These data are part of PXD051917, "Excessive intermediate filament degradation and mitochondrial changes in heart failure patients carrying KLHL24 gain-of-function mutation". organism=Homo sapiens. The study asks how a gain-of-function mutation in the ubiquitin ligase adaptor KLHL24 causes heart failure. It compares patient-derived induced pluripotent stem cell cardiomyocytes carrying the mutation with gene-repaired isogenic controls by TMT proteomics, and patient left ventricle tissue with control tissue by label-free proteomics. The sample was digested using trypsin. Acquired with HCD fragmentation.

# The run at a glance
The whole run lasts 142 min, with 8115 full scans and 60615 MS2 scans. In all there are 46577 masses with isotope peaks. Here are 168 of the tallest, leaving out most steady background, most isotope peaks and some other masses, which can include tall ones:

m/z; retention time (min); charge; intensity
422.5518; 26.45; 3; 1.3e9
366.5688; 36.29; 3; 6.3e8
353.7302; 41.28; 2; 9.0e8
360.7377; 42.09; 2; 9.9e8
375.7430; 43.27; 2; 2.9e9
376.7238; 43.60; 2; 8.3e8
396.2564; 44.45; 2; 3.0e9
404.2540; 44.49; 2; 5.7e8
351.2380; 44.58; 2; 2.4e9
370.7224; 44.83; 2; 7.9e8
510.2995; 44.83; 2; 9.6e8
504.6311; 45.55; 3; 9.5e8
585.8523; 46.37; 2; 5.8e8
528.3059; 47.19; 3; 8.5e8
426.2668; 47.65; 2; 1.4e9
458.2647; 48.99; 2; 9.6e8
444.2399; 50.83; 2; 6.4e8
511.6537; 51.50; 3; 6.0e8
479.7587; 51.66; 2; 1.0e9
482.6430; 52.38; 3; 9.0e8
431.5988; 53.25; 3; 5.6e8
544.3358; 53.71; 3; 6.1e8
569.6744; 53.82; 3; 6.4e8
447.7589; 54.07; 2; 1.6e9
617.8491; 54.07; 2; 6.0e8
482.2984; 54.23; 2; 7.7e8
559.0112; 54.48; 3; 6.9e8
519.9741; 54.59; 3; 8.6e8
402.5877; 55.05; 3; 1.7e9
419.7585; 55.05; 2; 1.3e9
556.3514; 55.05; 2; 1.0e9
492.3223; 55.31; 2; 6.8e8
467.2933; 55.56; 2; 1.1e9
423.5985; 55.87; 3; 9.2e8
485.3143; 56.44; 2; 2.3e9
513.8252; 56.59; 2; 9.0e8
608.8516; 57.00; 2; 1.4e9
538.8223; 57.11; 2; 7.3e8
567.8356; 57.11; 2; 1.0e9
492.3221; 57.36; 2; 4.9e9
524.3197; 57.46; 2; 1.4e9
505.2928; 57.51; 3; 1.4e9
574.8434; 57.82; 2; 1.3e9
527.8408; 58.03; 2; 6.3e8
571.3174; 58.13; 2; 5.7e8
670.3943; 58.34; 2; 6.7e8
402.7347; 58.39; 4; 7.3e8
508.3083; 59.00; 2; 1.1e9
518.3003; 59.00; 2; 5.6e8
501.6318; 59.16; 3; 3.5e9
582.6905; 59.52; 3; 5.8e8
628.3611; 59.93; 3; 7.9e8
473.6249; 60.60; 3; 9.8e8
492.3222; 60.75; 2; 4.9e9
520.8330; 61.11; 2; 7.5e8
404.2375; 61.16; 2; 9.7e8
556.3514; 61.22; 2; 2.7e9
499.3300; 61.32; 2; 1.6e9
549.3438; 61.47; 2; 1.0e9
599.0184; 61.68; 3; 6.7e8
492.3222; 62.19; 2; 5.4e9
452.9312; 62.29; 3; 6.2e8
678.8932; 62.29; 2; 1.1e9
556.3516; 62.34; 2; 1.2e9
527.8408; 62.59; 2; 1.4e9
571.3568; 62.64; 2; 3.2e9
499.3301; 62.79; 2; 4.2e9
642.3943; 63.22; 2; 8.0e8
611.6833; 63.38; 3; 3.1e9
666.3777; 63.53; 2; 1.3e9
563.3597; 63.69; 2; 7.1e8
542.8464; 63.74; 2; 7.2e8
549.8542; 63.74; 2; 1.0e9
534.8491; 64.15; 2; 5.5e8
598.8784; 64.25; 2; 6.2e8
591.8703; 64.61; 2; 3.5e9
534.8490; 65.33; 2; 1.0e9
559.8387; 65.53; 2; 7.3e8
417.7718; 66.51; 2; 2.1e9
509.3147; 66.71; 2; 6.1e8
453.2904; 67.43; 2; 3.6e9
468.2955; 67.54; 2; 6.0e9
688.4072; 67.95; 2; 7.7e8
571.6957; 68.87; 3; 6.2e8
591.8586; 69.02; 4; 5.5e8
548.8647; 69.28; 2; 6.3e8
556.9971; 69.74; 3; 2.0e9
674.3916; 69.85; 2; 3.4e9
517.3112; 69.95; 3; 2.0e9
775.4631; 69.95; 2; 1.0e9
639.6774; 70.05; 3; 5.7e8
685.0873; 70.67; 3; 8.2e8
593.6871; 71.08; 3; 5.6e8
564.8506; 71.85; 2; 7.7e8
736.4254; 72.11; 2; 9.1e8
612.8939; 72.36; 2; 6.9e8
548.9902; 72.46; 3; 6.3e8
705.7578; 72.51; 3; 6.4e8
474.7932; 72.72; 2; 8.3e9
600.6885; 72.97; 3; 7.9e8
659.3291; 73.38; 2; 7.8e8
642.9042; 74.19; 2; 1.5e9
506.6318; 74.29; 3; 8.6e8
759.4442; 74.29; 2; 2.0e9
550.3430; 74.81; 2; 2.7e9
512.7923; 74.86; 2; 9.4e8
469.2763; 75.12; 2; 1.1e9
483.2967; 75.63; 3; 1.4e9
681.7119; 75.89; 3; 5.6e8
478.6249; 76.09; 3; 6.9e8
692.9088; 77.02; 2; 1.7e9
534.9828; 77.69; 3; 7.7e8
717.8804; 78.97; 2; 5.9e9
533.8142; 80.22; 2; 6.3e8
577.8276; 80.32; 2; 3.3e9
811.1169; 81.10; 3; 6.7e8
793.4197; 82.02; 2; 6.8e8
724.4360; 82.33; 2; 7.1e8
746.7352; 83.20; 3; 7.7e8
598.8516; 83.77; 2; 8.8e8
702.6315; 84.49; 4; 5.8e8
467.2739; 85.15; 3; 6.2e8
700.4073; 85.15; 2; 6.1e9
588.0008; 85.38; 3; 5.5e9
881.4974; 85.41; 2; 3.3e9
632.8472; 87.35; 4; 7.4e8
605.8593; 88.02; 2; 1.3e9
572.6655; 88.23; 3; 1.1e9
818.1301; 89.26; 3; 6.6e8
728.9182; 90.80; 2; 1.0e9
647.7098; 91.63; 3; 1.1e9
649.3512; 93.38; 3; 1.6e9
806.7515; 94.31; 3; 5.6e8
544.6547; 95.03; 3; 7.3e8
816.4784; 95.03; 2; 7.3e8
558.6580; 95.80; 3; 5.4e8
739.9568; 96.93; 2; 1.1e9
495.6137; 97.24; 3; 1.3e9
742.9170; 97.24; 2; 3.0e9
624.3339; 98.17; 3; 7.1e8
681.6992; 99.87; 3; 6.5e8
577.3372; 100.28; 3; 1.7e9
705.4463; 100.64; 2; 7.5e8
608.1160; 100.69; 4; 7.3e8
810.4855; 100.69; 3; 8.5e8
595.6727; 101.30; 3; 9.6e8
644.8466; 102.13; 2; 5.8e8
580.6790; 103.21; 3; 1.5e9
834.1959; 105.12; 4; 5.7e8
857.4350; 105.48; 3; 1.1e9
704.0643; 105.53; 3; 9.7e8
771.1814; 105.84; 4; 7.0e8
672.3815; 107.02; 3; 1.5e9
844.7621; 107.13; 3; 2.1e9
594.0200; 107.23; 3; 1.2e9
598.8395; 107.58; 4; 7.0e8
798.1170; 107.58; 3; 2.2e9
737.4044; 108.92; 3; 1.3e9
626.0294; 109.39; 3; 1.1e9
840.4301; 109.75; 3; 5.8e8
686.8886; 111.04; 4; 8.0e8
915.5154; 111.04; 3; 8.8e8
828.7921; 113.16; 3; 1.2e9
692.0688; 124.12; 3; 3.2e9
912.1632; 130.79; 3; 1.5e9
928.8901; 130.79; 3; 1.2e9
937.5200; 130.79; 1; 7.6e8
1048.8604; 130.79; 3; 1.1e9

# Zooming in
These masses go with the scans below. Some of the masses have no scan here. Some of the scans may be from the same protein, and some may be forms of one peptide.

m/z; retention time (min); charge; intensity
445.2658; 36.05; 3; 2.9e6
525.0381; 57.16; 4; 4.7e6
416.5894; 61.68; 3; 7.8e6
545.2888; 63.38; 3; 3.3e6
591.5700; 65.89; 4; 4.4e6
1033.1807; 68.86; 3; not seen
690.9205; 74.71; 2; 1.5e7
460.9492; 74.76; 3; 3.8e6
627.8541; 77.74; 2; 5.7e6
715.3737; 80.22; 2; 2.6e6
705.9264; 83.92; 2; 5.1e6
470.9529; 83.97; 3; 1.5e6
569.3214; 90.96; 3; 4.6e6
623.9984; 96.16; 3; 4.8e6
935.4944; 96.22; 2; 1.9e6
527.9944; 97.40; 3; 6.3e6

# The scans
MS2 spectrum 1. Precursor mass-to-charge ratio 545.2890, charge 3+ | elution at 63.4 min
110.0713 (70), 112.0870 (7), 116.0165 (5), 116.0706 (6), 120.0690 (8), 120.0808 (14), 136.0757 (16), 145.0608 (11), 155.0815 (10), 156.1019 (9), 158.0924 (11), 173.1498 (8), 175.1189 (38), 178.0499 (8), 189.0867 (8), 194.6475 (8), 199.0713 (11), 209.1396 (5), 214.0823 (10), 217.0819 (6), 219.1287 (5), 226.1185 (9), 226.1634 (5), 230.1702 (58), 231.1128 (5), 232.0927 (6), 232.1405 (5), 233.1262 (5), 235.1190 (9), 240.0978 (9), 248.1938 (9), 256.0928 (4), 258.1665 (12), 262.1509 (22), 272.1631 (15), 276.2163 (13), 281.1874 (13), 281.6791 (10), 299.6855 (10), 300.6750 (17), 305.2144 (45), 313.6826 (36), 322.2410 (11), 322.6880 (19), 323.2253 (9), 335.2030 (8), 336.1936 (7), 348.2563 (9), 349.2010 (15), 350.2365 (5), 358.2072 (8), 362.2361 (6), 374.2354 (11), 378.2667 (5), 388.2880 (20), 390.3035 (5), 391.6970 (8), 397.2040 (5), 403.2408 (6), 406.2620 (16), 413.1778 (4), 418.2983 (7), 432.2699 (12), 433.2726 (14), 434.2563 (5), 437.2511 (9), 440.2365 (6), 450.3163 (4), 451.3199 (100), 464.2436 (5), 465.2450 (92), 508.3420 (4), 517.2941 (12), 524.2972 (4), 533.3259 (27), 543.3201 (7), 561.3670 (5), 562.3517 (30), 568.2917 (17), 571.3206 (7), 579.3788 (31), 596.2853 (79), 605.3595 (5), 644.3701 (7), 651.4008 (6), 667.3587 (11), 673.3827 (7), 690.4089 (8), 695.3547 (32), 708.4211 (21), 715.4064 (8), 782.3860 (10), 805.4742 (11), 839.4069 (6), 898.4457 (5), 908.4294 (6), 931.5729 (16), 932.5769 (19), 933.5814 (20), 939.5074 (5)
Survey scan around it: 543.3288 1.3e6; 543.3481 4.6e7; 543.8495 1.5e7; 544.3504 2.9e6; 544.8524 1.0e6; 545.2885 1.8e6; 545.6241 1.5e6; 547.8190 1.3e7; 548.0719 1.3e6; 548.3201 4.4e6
Peptide call: [TMTpro]-C[Carbamidomethyl]MVSGSEQK[TMTpro]
Estimated confidence: 0.99
Could also be: -
Interpreted peaks: 214.0823 = internal-SGS-H2O | 226.1634 = y1^2 | 232.0927 = internal-SGS | 281.6791 = y2-NH3^2 | 305.2144 = tag ion | 437.2511 = a1 | 451.3199 = y1 | 465.2450 = b1 | 561.3670 = y2-H2O | 562.3517 = y2-NH3 | 568.2917 = a2 | 579.3788 = y2 | 596.2853 = b2 | 667.3587 = a3 | 690.4089 = y3-H2O | 695.3547 = b3 | 708.4211 = y3 | 782.3860 = b4 | 839.4069 = b5 | 908.4294 = b6-H2O | 939.5074 = y6

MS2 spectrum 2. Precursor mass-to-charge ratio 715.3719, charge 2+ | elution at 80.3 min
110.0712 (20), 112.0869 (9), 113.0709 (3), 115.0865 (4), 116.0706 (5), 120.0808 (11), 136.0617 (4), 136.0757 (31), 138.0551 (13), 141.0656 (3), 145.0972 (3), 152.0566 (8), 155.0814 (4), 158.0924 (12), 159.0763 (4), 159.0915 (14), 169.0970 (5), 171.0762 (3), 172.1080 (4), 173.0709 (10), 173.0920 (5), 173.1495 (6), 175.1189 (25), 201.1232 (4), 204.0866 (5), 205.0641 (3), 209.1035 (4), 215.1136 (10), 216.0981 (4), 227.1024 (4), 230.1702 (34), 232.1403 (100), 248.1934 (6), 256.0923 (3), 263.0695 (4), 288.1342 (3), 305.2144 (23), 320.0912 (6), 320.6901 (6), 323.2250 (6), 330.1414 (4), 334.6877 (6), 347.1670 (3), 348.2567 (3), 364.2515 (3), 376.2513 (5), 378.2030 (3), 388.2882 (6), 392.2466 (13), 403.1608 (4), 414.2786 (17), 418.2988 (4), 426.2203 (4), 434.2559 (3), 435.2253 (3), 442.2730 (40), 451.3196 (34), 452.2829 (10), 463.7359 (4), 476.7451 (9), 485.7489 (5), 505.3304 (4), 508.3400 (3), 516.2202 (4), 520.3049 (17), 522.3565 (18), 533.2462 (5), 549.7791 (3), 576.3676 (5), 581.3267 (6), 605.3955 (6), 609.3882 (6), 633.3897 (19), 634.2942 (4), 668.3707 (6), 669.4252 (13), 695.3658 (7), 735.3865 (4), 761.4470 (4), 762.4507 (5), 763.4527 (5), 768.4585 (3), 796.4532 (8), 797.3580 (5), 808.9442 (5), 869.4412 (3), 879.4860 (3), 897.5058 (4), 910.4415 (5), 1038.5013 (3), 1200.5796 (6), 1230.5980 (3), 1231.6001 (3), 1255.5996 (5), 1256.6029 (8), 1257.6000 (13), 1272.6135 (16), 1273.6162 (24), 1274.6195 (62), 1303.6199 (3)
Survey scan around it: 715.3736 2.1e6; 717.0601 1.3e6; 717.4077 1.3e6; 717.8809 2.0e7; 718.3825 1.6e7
Peptide call: [TMTpro]-SQIYTWDGR
Estimated confidence: 0.99
Could also be: -
Interpreted peaks: 112.0869 = immonium R-NH3 | 136.0757 = immonium Y | 158.0924 = y1-NH3 | 159.0915 = immonium W | 175.1189 = y1 | 215.1136 = y2-NH3 | 232.1403 = y2 | 305.2144 = tag ion | 330.1414 = y3-NH3 | 347.1670 = y3 | 364.2515 = a1 | 378.2030 = internal-IYT | 392.2466 = b1 | 403.1608 = internal-TWD | 516.2202 = y4-NH3 | 520.3049 = b2 | 533.2462 = y4 | 605.3955 = a3 | 633.3897 = b3 | 634.2942 = y5 | 768.4585 = a4 | 796.4532 = b4 | 797.3580 = y6 | 879.4860 = b5-H2O | 897.5058 = b5 | 910.4415 = y7 | 1038.5013 = y8

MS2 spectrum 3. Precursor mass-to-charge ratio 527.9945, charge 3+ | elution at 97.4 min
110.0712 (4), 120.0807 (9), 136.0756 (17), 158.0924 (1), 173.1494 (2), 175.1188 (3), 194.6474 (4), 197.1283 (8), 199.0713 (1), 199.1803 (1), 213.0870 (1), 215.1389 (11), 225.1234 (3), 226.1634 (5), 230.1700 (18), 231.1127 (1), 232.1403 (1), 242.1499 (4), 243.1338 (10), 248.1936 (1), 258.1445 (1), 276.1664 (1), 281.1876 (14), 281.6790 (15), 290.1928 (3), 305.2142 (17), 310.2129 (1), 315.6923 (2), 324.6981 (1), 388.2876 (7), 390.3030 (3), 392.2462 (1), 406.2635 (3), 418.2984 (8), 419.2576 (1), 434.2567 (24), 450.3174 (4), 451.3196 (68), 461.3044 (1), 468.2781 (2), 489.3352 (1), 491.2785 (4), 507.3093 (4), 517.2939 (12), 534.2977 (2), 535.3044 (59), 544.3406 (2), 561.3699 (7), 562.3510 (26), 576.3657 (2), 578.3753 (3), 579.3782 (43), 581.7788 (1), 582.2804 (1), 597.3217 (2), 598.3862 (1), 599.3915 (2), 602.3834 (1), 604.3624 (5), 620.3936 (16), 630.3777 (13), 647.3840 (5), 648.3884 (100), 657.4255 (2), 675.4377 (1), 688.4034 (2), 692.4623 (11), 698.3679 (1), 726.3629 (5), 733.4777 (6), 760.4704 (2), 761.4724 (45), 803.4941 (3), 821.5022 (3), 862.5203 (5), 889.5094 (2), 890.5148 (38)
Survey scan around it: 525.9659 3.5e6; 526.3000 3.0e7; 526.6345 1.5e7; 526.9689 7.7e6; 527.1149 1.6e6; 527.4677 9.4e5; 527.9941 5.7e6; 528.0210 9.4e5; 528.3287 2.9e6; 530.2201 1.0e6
Peptide call: [TMTpro]-ETLLEIQK[TMTpro]
Estimated confidence: 0.99
Could also be: -
Interpreted peaks: 197.1283 = internal-TL-H2O | 215.1389 = internal-TL | 225.1234 = internal-LE-H2O | 226.1634 = y1^2 | 242.1499 = internal-IQ | 243.1338 = internal-LE | 281.6790 = y2-NH3^2 | 290.1928 = y2^2 | 305.2142 = tag ion | 406.2635 = a1 | 434.2567 = b1 | 451.3196 = y1 | 507.3093 = a2 | 517.2939 = b2-H2O | 535.3044 = b2 | 561.3699 = y2-H2O | 562.3510 = y2-NH3 | 579.3782 = y2 | 620.3936 = a3 | 630.3777 = b3-H2O | 648.3884 = b3 | 675.4377 = y3-NH3 | 692.4623 = y3 | 733.4777 = a4 | 761.4724 = b4 | 803.4941 = y4-H2O | 821.5022 = y4 | 862.5203 = a5 | 890.5148 = b5

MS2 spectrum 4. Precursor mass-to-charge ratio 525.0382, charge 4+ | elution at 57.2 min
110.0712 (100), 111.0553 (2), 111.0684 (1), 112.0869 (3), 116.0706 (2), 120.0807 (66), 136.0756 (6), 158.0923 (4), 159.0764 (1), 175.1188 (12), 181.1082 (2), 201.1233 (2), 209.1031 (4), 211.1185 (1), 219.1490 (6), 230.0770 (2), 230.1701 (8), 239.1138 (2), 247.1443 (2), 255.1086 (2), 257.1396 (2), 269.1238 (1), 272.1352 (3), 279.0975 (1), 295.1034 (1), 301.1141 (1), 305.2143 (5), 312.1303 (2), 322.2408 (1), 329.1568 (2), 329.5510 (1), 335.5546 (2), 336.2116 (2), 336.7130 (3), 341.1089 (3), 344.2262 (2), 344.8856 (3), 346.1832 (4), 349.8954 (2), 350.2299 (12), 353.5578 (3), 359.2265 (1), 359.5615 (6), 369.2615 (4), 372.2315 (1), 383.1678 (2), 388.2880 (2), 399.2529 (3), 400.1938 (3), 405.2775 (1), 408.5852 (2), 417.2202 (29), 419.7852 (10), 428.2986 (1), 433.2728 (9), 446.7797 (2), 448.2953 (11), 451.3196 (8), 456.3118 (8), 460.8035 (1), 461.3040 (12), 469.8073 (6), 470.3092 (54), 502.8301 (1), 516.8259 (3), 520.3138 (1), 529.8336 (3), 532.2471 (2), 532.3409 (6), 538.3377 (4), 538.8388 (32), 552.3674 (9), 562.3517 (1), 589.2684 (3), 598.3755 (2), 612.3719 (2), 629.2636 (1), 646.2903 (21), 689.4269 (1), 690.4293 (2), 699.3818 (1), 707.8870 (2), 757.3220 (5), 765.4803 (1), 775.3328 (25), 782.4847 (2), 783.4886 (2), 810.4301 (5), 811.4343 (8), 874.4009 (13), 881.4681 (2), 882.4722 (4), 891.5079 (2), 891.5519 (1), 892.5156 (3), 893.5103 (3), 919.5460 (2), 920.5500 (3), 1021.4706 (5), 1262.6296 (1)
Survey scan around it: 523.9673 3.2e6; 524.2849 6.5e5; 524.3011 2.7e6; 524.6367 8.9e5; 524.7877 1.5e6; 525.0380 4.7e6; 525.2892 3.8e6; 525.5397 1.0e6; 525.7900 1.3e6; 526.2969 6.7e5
Peptide call: [TMTpro]-K[TMTpro]TTHFVEGGDAGNR
Estimated confidence: 0.99
Could also be: -
Interpreted peaks: 110.0712 = immonium H | 112.0869 = immonium R-NH3 | 120.0807 = immonium F | 158.0923 = y1-NH3 | 175.1188 = y1 | 211.1185 = internal-TH-CO | 219.1490 = internal-FV-CO | 230.0770 = internal-GGD | 239.1138 = internal-TH | 247.1443 = internal-FV | 272.1352 = y2-NH3 | 301.1141 = internal-GGDA | 305.2143 = tag ion | 329.1568 = y3-NH3 | 346.1832 = y3 | 359.5615 = b4^3 | 369.2615 = b1^2 | 400.1938 = y4-NH3 | 408.5852 = b5^3 | 417.2202 = y4 | 419.7852 = b2^2 | 461.3040 = b3-H2O^2 | 470.3092 = b3^2 | 529.8336 = b4-H2O^2 | 532.2471 = y5 | 538.8388 = b4^2 | 589.2684 = y6 | 612.3719 = b5^2 | 629.2636 = y7-NH3 | 646.2903 = y7 | 757.3220 = y8-H2O | 775.3328 = y8 | 874.4009 = y9 | 1021.4706 = y10

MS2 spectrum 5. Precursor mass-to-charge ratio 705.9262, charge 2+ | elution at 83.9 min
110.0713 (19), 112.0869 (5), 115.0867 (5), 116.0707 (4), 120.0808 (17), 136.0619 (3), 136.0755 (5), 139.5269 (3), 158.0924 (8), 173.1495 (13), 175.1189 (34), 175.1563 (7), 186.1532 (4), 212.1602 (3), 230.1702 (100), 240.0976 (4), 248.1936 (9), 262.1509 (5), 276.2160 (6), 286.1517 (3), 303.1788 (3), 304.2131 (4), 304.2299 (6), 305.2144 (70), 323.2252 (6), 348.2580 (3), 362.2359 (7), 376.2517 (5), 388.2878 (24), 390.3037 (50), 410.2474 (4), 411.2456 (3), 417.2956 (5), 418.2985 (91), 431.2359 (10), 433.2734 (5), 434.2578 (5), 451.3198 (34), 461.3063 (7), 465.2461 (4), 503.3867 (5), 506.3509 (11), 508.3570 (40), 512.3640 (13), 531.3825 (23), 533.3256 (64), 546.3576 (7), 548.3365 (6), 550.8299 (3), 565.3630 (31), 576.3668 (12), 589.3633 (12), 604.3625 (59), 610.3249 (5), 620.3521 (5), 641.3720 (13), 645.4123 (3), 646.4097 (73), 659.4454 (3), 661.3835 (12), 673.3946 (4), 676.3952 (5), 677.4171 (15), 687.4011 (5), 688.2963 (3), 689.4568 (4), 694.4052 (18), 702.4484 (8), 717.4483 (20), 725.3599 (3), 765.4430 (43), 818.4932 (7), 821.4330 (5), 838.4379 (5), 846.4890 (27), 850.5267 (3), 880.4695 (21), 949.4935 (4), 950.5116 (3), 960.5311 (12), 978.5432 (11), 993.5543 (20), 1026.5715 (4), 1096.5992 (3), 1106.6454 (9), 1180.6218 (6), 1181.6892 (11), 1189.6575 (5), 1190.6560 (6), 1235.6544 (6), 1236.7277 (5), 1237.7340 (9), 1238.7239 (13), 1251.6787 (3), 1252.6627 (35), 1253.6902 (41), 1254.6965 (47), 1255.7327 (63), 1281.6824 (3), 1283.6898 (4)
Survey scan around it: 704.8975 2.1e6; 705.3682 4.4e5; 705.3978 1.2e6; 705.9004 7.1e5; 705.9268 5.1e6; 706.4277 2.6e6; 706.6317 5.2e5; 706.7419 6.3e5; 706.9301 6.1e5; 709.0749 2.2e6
Peptide call: [TMTpro]-LLDAENK[TMTpro]
Estimated confidence: 0.99
Could also be: -
Interpreted peaks: 305.2144 = tag ion | 390.3037 = a1 | 418.2985 = b1 | 451.3198 = y1 | 503.3867 = a2 | 531.3825 = b2 | 548.3365 = y2-NH3 | 565.3630 = y2 | 646.4097 = b3 | 676.3952 = y3-H2O | 694.4052 = y3 | 717.4483 = b4 | 765.4430 = y4 | 818.4932 = a5 | 846.4890 = b5 | 880.4695 = y5 | 960.5311 = b6 | 993.5543 = y6

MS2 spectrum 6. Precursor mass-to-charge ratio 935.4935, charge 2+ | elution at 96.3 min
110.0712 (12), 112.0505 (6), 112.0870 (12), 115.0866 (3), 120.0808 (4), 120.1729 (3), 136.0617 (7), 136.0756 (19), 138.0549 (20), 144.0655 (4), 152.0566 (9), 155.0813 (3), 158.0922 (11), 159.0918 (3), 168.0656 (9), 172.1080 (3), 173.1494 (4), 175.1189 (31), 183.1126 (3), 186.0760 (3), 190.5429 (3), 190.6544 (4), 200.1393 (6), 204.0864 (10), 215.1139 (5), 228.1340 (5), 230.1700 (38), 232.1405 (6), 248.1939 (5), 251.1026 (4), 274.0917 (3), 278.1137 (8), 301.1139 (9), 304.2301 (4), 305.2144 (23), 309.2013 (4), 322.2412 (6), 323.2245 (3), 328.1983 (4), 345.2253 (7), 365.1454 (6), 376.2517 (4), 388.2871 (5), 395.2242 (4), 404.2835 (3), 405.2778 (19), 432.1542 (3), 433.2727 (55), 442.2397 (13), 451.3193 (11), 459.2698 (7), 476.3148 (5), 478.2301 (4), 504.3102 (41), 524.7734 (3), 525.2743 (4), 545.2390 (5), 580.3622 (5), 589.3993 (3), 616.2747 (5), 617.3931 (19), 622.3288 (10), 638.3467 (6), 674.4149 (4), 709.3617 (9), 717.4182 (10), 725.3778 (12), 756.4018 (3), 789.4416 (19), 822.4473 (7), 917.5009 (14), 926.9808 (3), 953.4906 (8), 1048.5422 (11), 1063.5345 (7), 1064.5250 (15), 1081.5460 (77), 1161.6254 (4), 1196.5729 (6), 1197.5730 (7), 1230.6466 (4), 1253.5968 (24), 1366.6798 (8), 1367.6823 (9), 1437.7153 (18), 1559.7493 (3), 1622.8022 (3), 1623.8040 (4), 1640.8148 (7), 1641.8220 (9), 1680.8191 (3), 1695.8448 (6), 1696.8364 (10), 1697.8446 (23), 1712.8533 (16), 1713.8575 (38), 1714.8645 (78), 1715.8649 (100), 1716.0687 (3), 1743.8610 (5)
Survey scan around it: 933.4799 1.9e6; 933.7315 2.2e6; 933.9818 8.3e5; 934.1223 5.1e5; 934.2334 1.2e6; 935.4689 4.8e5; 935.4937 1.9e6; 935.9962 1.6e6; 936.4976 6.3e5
Peptide call: [TMTpro]-QAIGDQMLSYNLGR
Estimated confidence: 0.99
Could also be: -
Interpreted peaks: 112.0870 = immonium R-NH3 | 136.0756 = immonium Y | 158.0922 = y1-NH3 | 175.1189 = y1 | 200.1393 = internal-NL-CO | 215.1139 = y2-NH3 | 228.1340 = internal-NL | 232.1405 = y2 | 251.1026 = internal-SY | 278.1137 = internal-YN | 301.1139 = internal-GDQ | 305.2144 = tag ion | 328.1983 = y3-NH3 | 345.2253 = y3 | 365.1454 = internal-SYN | 405.2778 = a1 | 432.1542 = internal-GDQM | 433.2727 = b1 | 442.2397 = y4-NH3 | 459.2698 = y4 | 476.3148 = a2 | 478.2301 = internal-LSYN | 504.3102 = b2 | 589.3993 = a3 | 617.3931 = b3 | 622.3288 = y5 | 674.4149 = b4 | 709.3617 = y6 | 789.4416 = b5 | 822.4473 = y7 | 917.5009 = b6 | 926.9808 = prec-NH3^2 | 953.4906 = y8 | 1048.5422 = b7 | 1063.5345 = y9-H2O | 1064.5250 = y9-NH3 | 1081.5460 = y9 | 1161.6254 = b8 | 1196.5729 = y10 | 1197.5730 = y10 M+1 | 1230.6466 = b9-H2O | 1253.5968 = y11 | 1366.6798 = y12 | 1367.6823 = y12 M+1 | 1437.7153 = y13

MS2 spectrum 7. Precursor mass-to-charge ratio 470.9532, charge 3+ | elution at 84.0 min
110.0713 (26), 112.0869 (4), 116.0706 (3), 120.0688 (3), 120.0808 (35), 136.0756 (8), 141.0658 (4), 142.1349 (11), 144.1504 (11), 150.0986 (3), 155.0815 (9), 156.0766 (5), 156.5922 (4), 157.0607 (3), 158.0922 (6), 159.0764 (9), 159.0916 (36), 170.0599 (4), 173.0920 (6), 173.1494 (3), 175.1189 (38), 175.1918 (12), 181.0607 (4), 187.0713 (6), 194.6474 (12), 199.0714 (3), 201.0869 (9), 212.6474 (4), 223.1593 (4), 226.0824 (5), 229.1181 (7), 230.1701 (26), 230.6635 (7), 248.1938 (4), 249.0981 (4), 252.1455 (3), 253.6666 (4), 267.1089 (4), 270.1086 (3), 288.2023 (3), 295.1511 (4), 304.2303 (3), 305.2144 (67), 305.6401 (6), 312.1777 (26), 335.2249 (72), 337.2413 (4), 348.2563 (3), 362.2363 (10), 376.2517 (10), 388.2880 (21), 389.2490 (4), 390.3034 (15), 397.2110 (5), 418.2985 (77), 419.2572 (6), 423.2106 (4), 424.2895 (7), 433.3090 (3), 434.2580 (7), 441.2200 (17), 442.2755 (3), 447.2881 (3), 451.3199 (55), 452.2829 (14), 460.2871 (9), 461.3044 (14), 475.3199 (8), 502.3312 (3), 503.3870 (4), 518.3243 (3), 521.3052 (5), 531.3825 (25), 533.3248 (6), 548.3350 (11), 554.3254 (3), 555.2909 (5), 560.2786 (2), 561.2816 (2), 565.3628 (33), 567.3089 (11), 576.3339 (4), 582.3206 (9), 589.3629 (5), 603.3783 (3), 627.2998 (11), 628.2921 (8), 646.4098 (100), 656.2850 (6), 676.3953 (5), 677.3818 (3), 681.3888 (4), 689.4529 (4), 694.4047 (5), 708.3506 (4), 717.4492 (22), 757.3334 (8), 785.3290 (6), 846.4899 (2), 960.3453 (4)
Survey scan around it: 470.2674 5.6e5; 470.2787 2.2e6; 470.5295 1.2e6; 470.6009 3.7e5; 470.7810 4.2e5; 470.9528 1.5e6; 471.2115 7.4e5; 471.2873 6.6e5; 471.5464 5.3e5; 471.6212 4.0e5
The same neutral mass as scan 5, in a different charge state and at about the same time. The peaks in common include scan 5's b1, b2, b3, b4, b5, y1, y2 and y3.
Peptide call: [TMTpro]-LLDAENK[TMTpro]
Estimated confidence: 0.95
Could also be: -
Interpreted peaks: 305.2144 = tag ion | 390.3034 = a1 | 418.2985 = b1 | 433.3090 = y1-H2O | 451.3199 = y1 | 503.3870 = a2 | 531.3825 = b2 | 548.3350 = y2-NH3 | 565.3628 = y2 | 646.4098 = b3 | 676.3953 = y3-H2O | 677.3818 = y3-NH3 | 689.4529 = a4 | 694.4047 = y3 | 717.4492 = b4 | 846.4899 = b5

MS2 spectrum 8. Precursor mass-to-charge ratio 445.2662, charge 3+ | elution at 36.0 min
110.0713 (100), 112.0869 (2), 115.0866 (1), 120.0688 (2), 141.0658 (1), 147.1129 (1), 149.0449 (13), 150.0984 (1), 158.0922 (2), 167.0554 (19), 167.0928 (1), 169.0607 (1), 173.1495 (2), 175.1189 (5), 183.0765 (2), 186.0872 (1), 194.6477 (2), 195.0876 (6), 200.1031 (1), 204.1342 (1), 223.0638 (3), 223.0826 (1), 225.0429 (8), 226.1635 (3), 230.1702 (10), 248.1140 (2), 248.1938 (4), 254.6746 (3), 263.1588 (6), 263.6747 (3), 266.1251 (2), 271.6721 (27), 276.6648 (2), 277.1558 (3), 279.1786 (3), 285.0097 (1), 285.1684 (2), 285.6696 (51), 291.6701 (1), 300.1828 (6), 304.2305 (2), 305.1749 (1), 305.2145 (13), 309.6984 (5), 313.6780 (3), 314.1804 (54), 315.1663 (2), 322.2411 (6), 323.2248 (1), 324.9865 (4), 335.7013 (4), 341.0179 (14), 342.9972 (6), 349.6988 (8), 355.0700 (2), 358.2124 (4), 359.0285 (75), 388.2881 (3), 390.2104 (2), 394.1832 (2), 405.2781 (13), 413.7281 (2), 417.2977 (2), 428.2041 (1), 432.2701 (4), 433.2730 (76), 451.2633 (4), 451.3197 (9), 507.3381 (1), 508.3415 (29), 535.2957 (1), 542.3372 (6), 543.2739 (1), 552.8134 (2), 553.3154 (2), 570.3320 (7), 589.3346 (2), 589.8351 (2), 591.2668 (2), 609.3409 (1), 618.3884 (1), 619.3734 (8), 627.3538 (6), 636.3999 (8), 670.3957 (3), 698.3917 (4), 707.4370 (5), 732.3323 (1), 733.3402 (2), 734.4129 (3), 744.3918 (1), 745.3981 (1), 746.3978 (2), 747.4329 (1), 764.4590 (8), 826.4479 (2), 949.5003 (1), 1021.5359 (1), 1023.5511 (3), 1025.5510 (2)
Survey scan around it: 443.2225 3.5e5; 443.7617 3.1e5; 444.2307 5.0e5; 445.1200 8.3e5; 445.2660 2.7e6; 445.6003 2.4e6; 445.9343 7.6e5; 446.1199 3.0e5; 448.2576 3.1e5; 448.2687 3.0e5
Peptide call: [TMTpro]-QHGAQGK[TMTpro]
Estimated confidence: 0.99
Could also be: -
Interpreted peaks: 110.0713 = immonium H | 158.0922 = internal-QG-CO | 167.0928 = internal-HG-CO | 186.0872 = internal-QG | 195.0876 = internal-HG | 200.1031 = internal-AQ | 226.1635 = y1^2 | 254.6746 = y2^2 | 266.1251 = internal-HGA | 276.6648 = b2-H2O^2 | 277.1558 = b2-NH3^2 | 285.6696 = b2^2 | 305.1749 = b3-H2O^2 | 305.2145 = tag ion | 314.1804 = b3^2 | 349.6988 = b4^2 | 394.1832 = internal-HGAQ | 405.2781 = a1 | 413.7281 = b5^2 | 433.2730 = b1 | 451.2633 = y6^2 | 451.3197 = y1 | 508.3415 = y2 | 542.3372 = a2 | 570.3320 = b2 | 609.3409 = b3-H2O | 618.3884 = y3-H2O | 619.3734 = y3-NH3 | 627.3538 = b3 | 636.3999 = y3 | 670.3957 = a4 | 698.3917 = b4 | 707.4370 = y4 | 747.4329 = y5-NH3 | 764.4590 = y5 | 826.4479 = b5

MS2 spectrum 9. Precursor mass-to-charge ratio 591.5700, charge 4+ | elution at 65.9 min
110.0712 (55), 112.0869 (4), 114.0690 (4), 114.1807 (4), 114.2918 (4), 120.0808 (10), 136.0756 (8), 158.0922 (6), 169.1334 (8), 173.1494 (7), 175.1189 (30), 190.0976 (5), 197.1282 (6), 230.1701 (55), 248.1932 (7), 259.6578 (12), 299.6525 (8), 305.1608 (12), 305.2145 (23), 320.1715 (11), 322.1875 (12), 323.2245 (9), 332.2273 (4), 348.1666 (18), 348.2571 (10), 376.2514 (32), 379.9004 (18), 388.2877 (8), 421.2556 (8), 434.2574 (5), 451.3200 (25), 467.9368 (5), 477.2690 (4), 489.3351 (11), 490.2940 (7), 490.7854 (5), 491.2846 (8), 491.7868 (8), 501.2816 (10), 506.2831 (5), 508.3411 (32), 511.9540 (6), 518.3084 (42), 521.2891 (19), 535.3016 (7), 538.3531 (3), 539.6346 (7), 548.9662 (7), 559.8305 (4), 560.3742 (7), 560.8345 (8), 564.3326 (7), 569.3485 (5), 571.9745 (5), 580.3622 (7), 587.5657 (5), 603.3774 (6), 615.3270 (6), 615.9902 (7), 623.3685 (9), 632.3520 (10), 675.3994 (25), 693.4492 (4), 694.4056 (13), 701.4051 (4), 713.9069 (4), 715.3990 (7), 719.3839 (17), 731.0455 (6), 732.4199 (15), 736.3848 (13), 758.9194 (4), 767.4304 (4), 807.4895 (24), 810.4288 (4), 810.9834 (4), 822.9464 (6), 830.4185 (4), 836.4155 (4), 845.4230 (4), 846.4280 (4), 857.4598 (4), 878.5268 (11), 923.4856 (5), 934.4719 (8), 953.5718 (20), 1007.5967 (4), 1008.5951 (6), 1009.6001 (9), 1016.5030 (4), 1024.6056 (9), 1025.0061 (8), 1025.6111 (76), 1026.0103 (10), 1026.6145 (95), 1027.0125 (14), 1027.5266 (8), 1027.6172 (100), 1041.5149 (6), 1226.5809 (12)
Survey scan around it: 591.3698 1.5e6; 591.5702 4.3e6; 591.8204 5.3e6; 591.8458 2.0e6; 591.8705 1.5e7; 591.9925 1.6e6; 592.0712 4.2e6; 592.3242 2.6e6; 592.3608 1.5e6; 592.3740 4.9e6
Peptide call: [TMTpro]-K[TMTpro]REDYESQSNPVFR
Estimated confidence: 0.99
Could also be: -
Interpreted peaks: 112.0869 = immonium R-NH3 | 120.0808 = immonium F | 136.0756 = immonium Y | 158.0922 = y1-NH3 | 175.1189 = y1 | 259.6578 = y4^2 | 305.1608 = y2-NH3 | 305.2145 = tag ion | 322.1875 = y2 | 379.9004 = b4^3 | 421.2556 = y3 | 434.2574 = b5^3 | 477.2690 = b6^3 | 501.2816 = y4-NH3 | 506.2831 = b7^3 | 518.3084 = y4 | 548.9662 = b8^3 | 560.8345 = b4-NH3^2 | 569.3485 = b4^2 | 615.3270 = y5-NH3 | 615.9902 = b10^3 | 632.3520 = y5 | 715.3990 = b6^2 | 719.3839 = y6 | 758.9194 = b7^2 | 822.9464 = b8^2 | 830.4185 = y7-NH3 | 857.4598 = b9-H2O^2 | 923.4856 = b10^2 | 934.4719 = y8 | 1226.5809 = y10

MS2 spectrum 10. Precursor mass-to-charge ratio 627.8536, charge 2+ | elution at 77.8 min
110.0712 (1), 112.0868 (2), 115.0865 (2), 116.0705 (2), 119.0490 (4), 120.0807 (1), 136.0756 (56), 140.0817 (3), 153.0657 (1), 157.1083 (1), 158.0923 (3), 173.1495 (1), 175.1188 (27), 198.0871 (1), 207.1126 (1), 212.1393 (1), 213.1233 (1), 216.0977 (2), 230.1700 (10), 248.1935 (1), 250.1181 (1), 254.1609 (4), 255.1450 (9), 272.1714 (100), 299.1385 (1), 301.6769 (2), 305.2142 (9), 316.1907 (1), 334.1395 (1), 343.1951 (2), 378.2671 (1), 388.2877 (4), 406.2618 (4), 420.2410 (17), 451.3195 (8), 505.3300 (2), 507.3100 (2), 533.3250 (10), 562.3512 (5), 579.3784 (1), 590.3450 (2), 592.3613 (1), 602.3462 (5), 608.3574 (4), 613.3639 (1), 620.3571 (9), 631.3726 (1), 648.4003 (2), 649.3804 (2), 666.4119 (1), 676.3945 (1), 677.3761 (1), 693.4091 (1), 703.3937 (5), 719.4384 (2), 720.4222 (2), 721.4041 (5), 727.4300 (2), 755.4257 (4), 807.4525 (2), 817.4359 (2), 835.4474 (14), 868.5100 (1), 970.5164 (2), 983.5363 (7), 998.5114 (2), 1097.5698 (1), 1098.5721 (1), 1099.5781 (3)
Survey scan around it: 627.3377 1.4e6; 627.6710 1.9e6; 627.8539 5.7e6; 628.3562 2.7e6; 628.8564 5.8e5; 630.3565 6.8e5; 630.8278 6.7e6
Peptide call: [TMTpro]-TTTFIDPR
Estimated confidence: 0.99
Could also be: -
Interpreted peaks: 112.0868 = immonium R-NH3 | 120.0807 = immonium F | 157.1083 = y1-H2O | 158.0923 = y1-NH3 | 175.1188 = y1 | 254.1609 = y2-H2O | 255.1450 = y2-NH3 | 272.1714 = y2 | 305.2142 = tag ion | 378.2671 = a1 | 406.2618 = b1 | 507.3100 = b2 | 590.3450 = b3-H2O | 608.3574 = b3 | 727.4300 = a4 | 755.4257 = b4 | 868.5100 = b5 | 983.5363 = b6

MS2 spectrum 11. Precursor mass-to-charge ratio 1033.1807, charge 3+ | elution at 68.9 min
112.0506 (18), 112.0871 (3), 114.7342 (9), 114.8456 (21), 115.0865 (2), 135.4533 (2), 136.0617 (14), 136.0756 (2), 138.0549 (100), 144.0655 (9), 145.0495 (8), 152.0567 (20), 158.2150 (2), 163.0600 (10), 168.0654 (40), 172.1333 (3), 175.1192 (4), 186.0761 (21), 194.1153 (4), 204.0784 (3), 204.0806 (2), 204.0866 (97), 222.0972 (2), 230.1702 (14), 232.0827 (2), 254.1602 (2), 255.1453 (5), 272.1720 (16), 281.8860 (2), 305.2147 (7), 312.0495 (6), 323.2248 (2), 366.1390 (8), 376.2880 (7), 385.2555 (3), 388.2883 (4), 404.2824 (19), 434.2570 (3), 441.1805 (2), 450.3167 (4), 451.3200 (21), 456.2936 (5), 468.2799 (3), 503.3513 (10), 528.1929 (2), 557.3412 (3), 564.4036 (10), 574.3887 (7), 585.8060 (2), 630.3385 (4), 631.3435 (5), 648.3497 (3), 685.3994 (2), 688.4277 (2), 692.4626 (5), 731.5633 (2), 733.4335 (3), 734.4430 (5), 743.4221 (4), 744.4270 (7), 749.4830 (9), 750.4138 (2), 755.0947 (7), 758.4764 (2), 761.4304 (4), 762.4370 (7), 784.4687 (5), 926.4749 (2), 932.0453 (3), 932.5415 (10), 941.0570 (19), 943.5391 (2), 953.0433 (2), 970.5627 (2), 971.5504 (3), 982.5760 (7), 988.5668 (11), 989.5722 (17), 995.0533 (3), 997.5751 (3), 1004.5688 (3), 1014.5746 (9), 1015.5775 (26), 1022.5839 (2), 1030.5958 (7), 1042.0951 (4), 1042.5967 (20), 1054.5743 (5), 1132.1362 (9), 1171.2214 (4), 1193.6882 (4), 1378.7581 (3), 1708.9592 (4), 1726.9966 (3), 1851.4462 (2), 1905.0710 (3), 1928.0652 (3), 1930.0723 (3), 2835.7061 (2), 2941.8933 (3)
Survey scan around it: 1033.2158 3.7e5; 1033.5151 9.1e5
Peptide call: [TMTpro]-VVAN[Glycan:HexNAc2Hex5]GTGTQGQLK[TMTpro]
Estimated confidence: 0.90
Could also be: -
Interpreted peaks: 138.0549 = HexNAc fragment | 144.0655 = HexNAc fragment | 168.0654 = HexNAc-2H2O | 186.0761 = HexNAc-H2O | 204.0866 = HexNAc | 305.2147 = tag ion | 366.1390 = HexHexNAc | 376.2880 = a1 | 404.2824 = b1 | 451.3200 = y1 | 503.3513 = b2 | 528.1929 = Hex2HexNAc | 564.4036 = y2 | 574.3887 = b3 | 688.4277 = b4 | 692.4626 = y3 | 749.4830 = y4 | 941.0570 = Y0^2 | 1004.5688 = b8 | 1042.5967 = Y1^2 | 1193.6882 = y9 | 1378.7581 = y11

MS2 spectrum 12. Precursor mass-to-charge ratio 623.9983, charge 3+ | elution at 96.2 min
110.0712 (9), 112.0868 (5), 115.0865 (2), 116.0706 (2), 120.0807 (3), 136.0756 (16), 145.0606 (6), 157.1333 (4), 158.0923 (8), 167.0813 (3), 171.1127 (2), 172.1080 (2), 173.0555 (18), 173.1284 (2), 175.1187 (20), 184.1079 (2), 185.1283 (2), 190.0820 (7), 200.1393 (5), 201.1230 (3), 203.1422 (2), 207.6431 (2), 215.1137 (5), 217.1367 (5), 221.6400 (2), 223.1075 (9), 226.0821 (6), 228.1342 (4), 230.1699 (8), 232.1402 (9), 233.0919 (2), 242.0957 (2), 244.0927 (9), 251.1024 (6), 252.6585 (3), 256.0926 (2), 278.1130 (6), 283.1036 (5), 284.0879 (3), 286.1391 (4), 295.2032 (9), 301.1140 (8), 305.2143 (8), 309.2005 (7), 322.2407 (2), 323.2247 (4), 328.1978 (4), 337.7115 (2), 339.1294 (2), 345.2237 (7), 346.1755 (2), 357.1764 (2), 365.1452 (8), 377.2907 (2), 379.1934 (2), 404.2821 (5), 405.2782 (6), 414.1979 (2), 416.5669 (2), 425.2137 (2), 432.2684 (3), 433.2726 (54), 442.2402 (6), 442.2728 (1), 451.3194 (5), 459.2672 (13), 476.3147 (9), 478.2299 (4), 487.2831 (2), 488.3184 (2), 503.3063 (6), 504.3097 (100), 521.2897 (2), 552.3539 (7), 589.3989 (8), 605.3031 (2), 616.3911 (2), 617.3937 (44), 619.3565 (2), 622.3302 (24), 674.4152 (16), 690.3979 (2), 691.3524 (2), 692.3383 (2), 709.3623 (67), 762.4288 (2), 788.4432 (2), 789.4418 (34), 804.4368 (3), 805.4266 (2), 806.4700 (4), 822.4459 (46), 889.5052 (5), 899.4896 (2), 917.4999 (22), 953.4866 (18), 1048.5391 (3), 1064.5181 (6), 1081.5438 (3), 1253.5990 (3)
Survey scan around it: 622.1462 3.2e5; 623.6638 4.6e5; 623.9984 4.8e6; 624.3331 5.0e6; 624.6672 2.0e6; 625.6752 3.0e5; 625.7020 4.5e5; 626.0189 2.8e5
The same neutral mass as scan 6, at another charge and at about the same time. The peaks in common include that scan's y3, y4, y5, y6, y7, y8, y9 and y11.
Peptide call: [TMTpro]-QAIGDQMLSYNLGR
Estimated confidence: 0.99
Could also be: -
Interpreted peaks: 112.0868 = immonium R-NH3 | 136.0756 = immonium Y | 145.0606 = internal-GD-CO | 157.1333 = internal-AI-CO | 158.0923 = y1-NH3 | 171.1127 = internal-IG | 173.0555 = internal-GD | 173.1284 = internal-LS-CO | 175.1187 = y1 | 185.1283 = internal-AI | 200.1393 = internal-NL-CO | 201.1230 = internal-LS | 215.1137 = y2-NH3 | 223.1075 = internal-SY-CO | 228.1342 = internal-NL | 232.1402 = y2 | 233.0919 = internal-SY-H2O | 244.0927 = internal-DQ | 251.1024 = internal-SY | 278.1130 = internal-YN | 286.1391 = internal-IGD | 301.1140 = internal-GDQ | 305.2143 = tag ion | 328.1978 = y3-NH3 | 345.2237 = y3 | 346.1755 = y6-H2O^2 | 357.1764 = internal-AIGD | 365.1452 = internal-SYN | 405.2782 = a1 | 414.1979 = internal-IGDQ | 433.2726 = b1 | 442.2402 = y4-NH3 | 459.2672 = y4 | 476.3147 = a2 | 478.2299 = internal-LSYN | 487.2831 = b2-NH3 | 504.3097 = b2 | 589.3989 = a3 | 605.3031 = y5-NH3 | 617.3937 = b3 | 622.3302 = y5 | 674.4152 = b4 | 691.3524 = y6-H2O | 692.3383 = y6-NH3 | 709.3623 = y6 | 789.4418 = b5 | 804.4368 = y7-H2O | 805.4266 = y7-NH3 | 822.4459 = y7 | 889.5052 = a6 | 899.4896 = b6-H2O | 917.4999 = b6 | 953.4866 = y8 | 1048.5391 = b7 | 1064.5181 = y9-NH3 | 1081.5438 = y9 | 1253.5990 = y11

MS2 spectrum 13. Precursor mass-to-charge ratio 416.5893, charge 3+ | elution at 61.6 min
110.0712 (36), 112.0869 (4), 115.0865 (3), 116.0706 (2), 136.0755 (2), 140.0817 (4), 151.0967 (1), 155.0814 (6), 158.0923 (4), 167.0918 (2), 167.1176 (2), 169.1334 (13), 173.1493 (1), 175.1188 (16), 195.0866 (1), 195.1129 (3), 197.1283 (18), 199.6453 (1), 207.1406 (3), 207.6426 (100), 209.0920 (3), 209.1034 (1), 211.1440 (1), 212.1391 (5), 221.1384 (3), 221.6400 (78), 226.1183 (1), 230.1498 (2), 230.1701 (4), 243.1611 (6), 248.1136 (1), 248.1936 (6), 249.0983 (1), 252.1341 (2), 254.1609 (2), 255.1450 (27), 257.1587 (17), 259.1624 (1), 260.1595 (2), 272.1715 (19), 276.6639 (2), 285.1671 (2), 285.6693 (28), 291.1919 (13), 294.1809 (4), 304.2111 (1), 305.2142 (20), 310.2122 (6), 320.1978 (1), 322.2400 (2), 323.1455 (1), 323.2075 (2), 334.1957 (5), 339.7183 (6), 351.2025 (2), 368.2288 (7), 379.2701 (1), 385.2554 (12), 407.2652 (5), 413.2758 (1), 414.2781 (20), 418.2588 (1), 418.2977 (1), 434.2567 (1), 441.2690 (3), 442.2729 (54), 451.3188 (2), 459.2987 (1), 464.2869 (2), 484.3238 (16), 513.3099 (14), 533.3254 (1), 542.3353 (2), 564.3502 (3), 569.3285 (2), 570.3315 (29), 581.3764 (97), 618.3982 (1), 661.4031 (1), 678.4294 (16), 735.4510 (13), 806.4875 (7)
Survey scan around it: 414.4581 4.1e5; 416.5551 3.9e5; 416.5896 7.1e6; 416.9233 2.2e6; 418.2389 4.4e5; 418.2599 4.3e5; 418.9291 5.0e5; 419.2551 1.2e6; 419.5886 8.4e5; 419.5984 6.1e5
Peptide call: [TMTpro]-HAGPPVLPR
Estimated confidence: 0.99
Could also be: -
Interpreted peaks: 110.0712 = immonium H | 112.0869 = immonium R-NH3 | 155.0814 = internal-GP | 158.0923 = y1-NH3 | 167.1176 = internal-PP-CO | 169.1334 = internal-PV-CO | 175.1188 = y1 | 195.1129 = internal-PP | 197.1283 = internal-PV | 211.1440 = internal-LP | 221.6400 = b1^2 | 226.1183 = internal-AGP | 252.1341 = internal-GPP | 254.1609 = y2-H2O | 255.1450 = y2-NH3 | 257.1587 = b2^2 | 272.1715 = y2 | 276.6639 = b3-H2O^2 | 285.6693 = b3^2 | 291.1919 = y5^2 | 294.1809 = internal-PPV | 305.2142 = tag ion | 310.2122 = internal-PVL | 334.1957 = b4^2 | 339.7183 = y6^2 | 351.2025 = internal-GPPV | 368.2288 = y7^2 | 385.2554 = y3 | 407.2652 = internal-PPVL | 414.2781 = a1 | 442.2729 = b1 | 484.3238 = y4 | 513.3099 = b2 | 542.3353 = a3 | 564.3502 = y5-NH3 | 570.3315 = b3 | 581.3764 = y5 | 661.4031 = y6-NH3 | 678.4294 = y6 | 735.4510 = y7 | 806.4875 = y8

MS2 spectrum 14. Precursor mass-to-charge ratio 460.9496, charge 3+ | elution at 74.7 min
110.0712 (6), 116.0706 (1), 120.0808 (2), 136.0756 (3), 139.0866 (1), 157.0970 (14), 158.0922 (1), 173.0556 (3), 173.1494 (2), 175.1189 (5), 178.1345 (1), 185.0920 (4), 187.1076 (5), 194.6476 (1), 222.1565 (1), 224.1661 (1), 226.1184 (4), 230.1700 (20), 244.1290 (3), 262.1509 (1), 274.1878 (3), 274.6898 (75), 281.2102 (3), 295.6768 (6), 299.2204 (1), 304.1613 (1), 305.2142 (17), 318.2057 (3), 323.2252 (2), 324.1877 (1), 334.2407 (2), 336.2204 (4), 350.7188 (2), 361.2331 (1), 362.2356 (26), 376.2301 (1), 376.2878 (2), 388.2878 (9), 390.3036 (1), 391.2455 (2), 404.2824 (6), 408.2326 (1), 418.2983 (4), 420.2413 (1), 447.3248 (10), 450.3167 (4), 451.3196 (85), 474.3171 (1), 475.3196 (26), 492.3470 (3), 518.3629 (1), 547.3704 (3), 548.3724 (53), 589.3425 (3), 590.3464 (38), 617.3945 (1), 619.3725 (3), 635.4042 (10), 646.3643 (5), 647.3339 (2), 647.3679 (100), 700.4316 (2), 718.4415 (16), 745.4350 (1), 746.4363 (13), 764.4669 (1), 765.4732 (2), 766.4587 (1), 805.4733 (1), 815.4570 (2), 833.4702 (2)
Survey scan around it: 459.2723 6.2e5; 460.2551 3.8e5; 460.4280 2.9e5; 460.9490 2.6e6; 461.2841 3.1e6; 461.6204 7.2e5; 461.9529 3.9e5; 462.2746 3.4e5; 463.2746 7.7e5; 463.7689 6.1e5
Peptide call: [TMTpro]-GIN[Deamidated]GVSPK[TMTpro]
Estimated confidence: 0.99
Could also be: -
Interpreted peaks: 157.0970 = internal-GV | 173.0556 = internal-N[Deamidated]G | 185.0920 = internal-SP | 187.1076 = internal-VS | 226.1184 = internal-GVS-H2O | 244.1290 = internal-GVS | 274.6898 = y2^2 | 305.2142 = tag ion | 318.2057 = y3^2 | 334.2407 = a1 | 362.2356 = b1 | 447.3248 = a2 | 451.3196 = y1 | 475.3196 = b2 | 548.3724 = y2 | 590.3464 = b3 | 617.3945 = y3-H2O | 619.3725 = a4 | 635.4042 = y3 | 647.3679 = b4 | 718.4415 = a5 | 746.4363 = b5 | 805.4733 = a6 | 815.4570 = b6-H2O | 833.4702 = b6

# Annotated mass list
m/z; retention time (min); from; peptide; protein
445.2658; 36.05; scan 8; [TMTpro]-QHGAQGK[TMTpro]; ERMP1
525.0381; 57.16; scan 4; [TMTpro]-K[TMTpro]TTHFVEGGDAGNR; RPL7
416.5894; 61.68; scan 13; [TMTpro]-HAGPPVLPR; HECW2
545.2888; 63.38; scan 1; [TMTpro]-C[Carbamidomethyl]MVSGSEQK[TMTpro]; CMTR1
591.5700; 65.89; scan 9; [TMTpro]-K[TMTpro]REDYESQSNPVFR; CLCC1
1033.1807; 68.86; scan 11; [TMTpro]-VVAN[Glycan:HexNAc2Hex5]GTGTQGQLK[TMTpro]; GUSB
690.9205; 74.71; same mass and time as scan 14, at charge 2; [TMTpro]-GIN[Deamidated]GVSPK[TMTpro]; RPL7
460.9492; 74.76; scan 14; [TMTpro]-GIN[Deamidated]GVSPK[TMTpro]; RPL7
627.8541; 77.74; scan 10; [TMTpro]-TTTFIDPR; HECW2
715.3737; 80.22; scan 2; [TMTpro]-SQIYTWDGR; CMTR1
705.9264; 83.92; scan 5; [TMTpro]-LLDAENK[TMTpro]; GUSB
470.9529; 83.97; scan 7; [TMTpro]-LLDAENK[TMTpro]; GUSB
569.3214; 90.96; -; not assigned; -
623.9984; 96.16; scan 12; [TMTpro]-QAIGDQMLSYNLGR; HECW2
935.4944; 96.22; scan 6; [TMTpro]-QAIGDQMLSYNLGR; HECW2
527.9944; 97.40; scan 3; [TMTpro]-ETLLEIQK[TMTpro]; CLCC1

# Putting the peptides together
- Scans 1 and 2: 2 peptides of Cap-specific mRNA (nucleoside-2'-O-)-methyltransferase 1 (CMTR1, Q8N1G2). These scans cover residues 593-601 and 609-617 of its 835 residues.
- Scans 3 and 9: 2 peptides of Chloride channel CLIC-like protein 1 (CLCC1, Q96S66). These scans cover residues 85-98 and 132-139 of its 551 residues.
- Scans 4 and 14: 2 peptides of Large ribosomal subunit protein uL30 (RPL7, P18124). These scans cover residues 97-104 and 223-236 of its 248 residues.
- Scans 5, 7 and 11: 2 peptides of Beta-glucuronidase (GUSB, P08236). These scans cover residues 262-281 of its 651 residues.
- Scans 6, 10, 12 and 13: 3 peptides of E3 ubiquitin-protein ligase HECW2 (HECW2, Q9P2P5). These scans cover residues 292-305, 1010-1017 and 1052-1060 of its 1572 residues.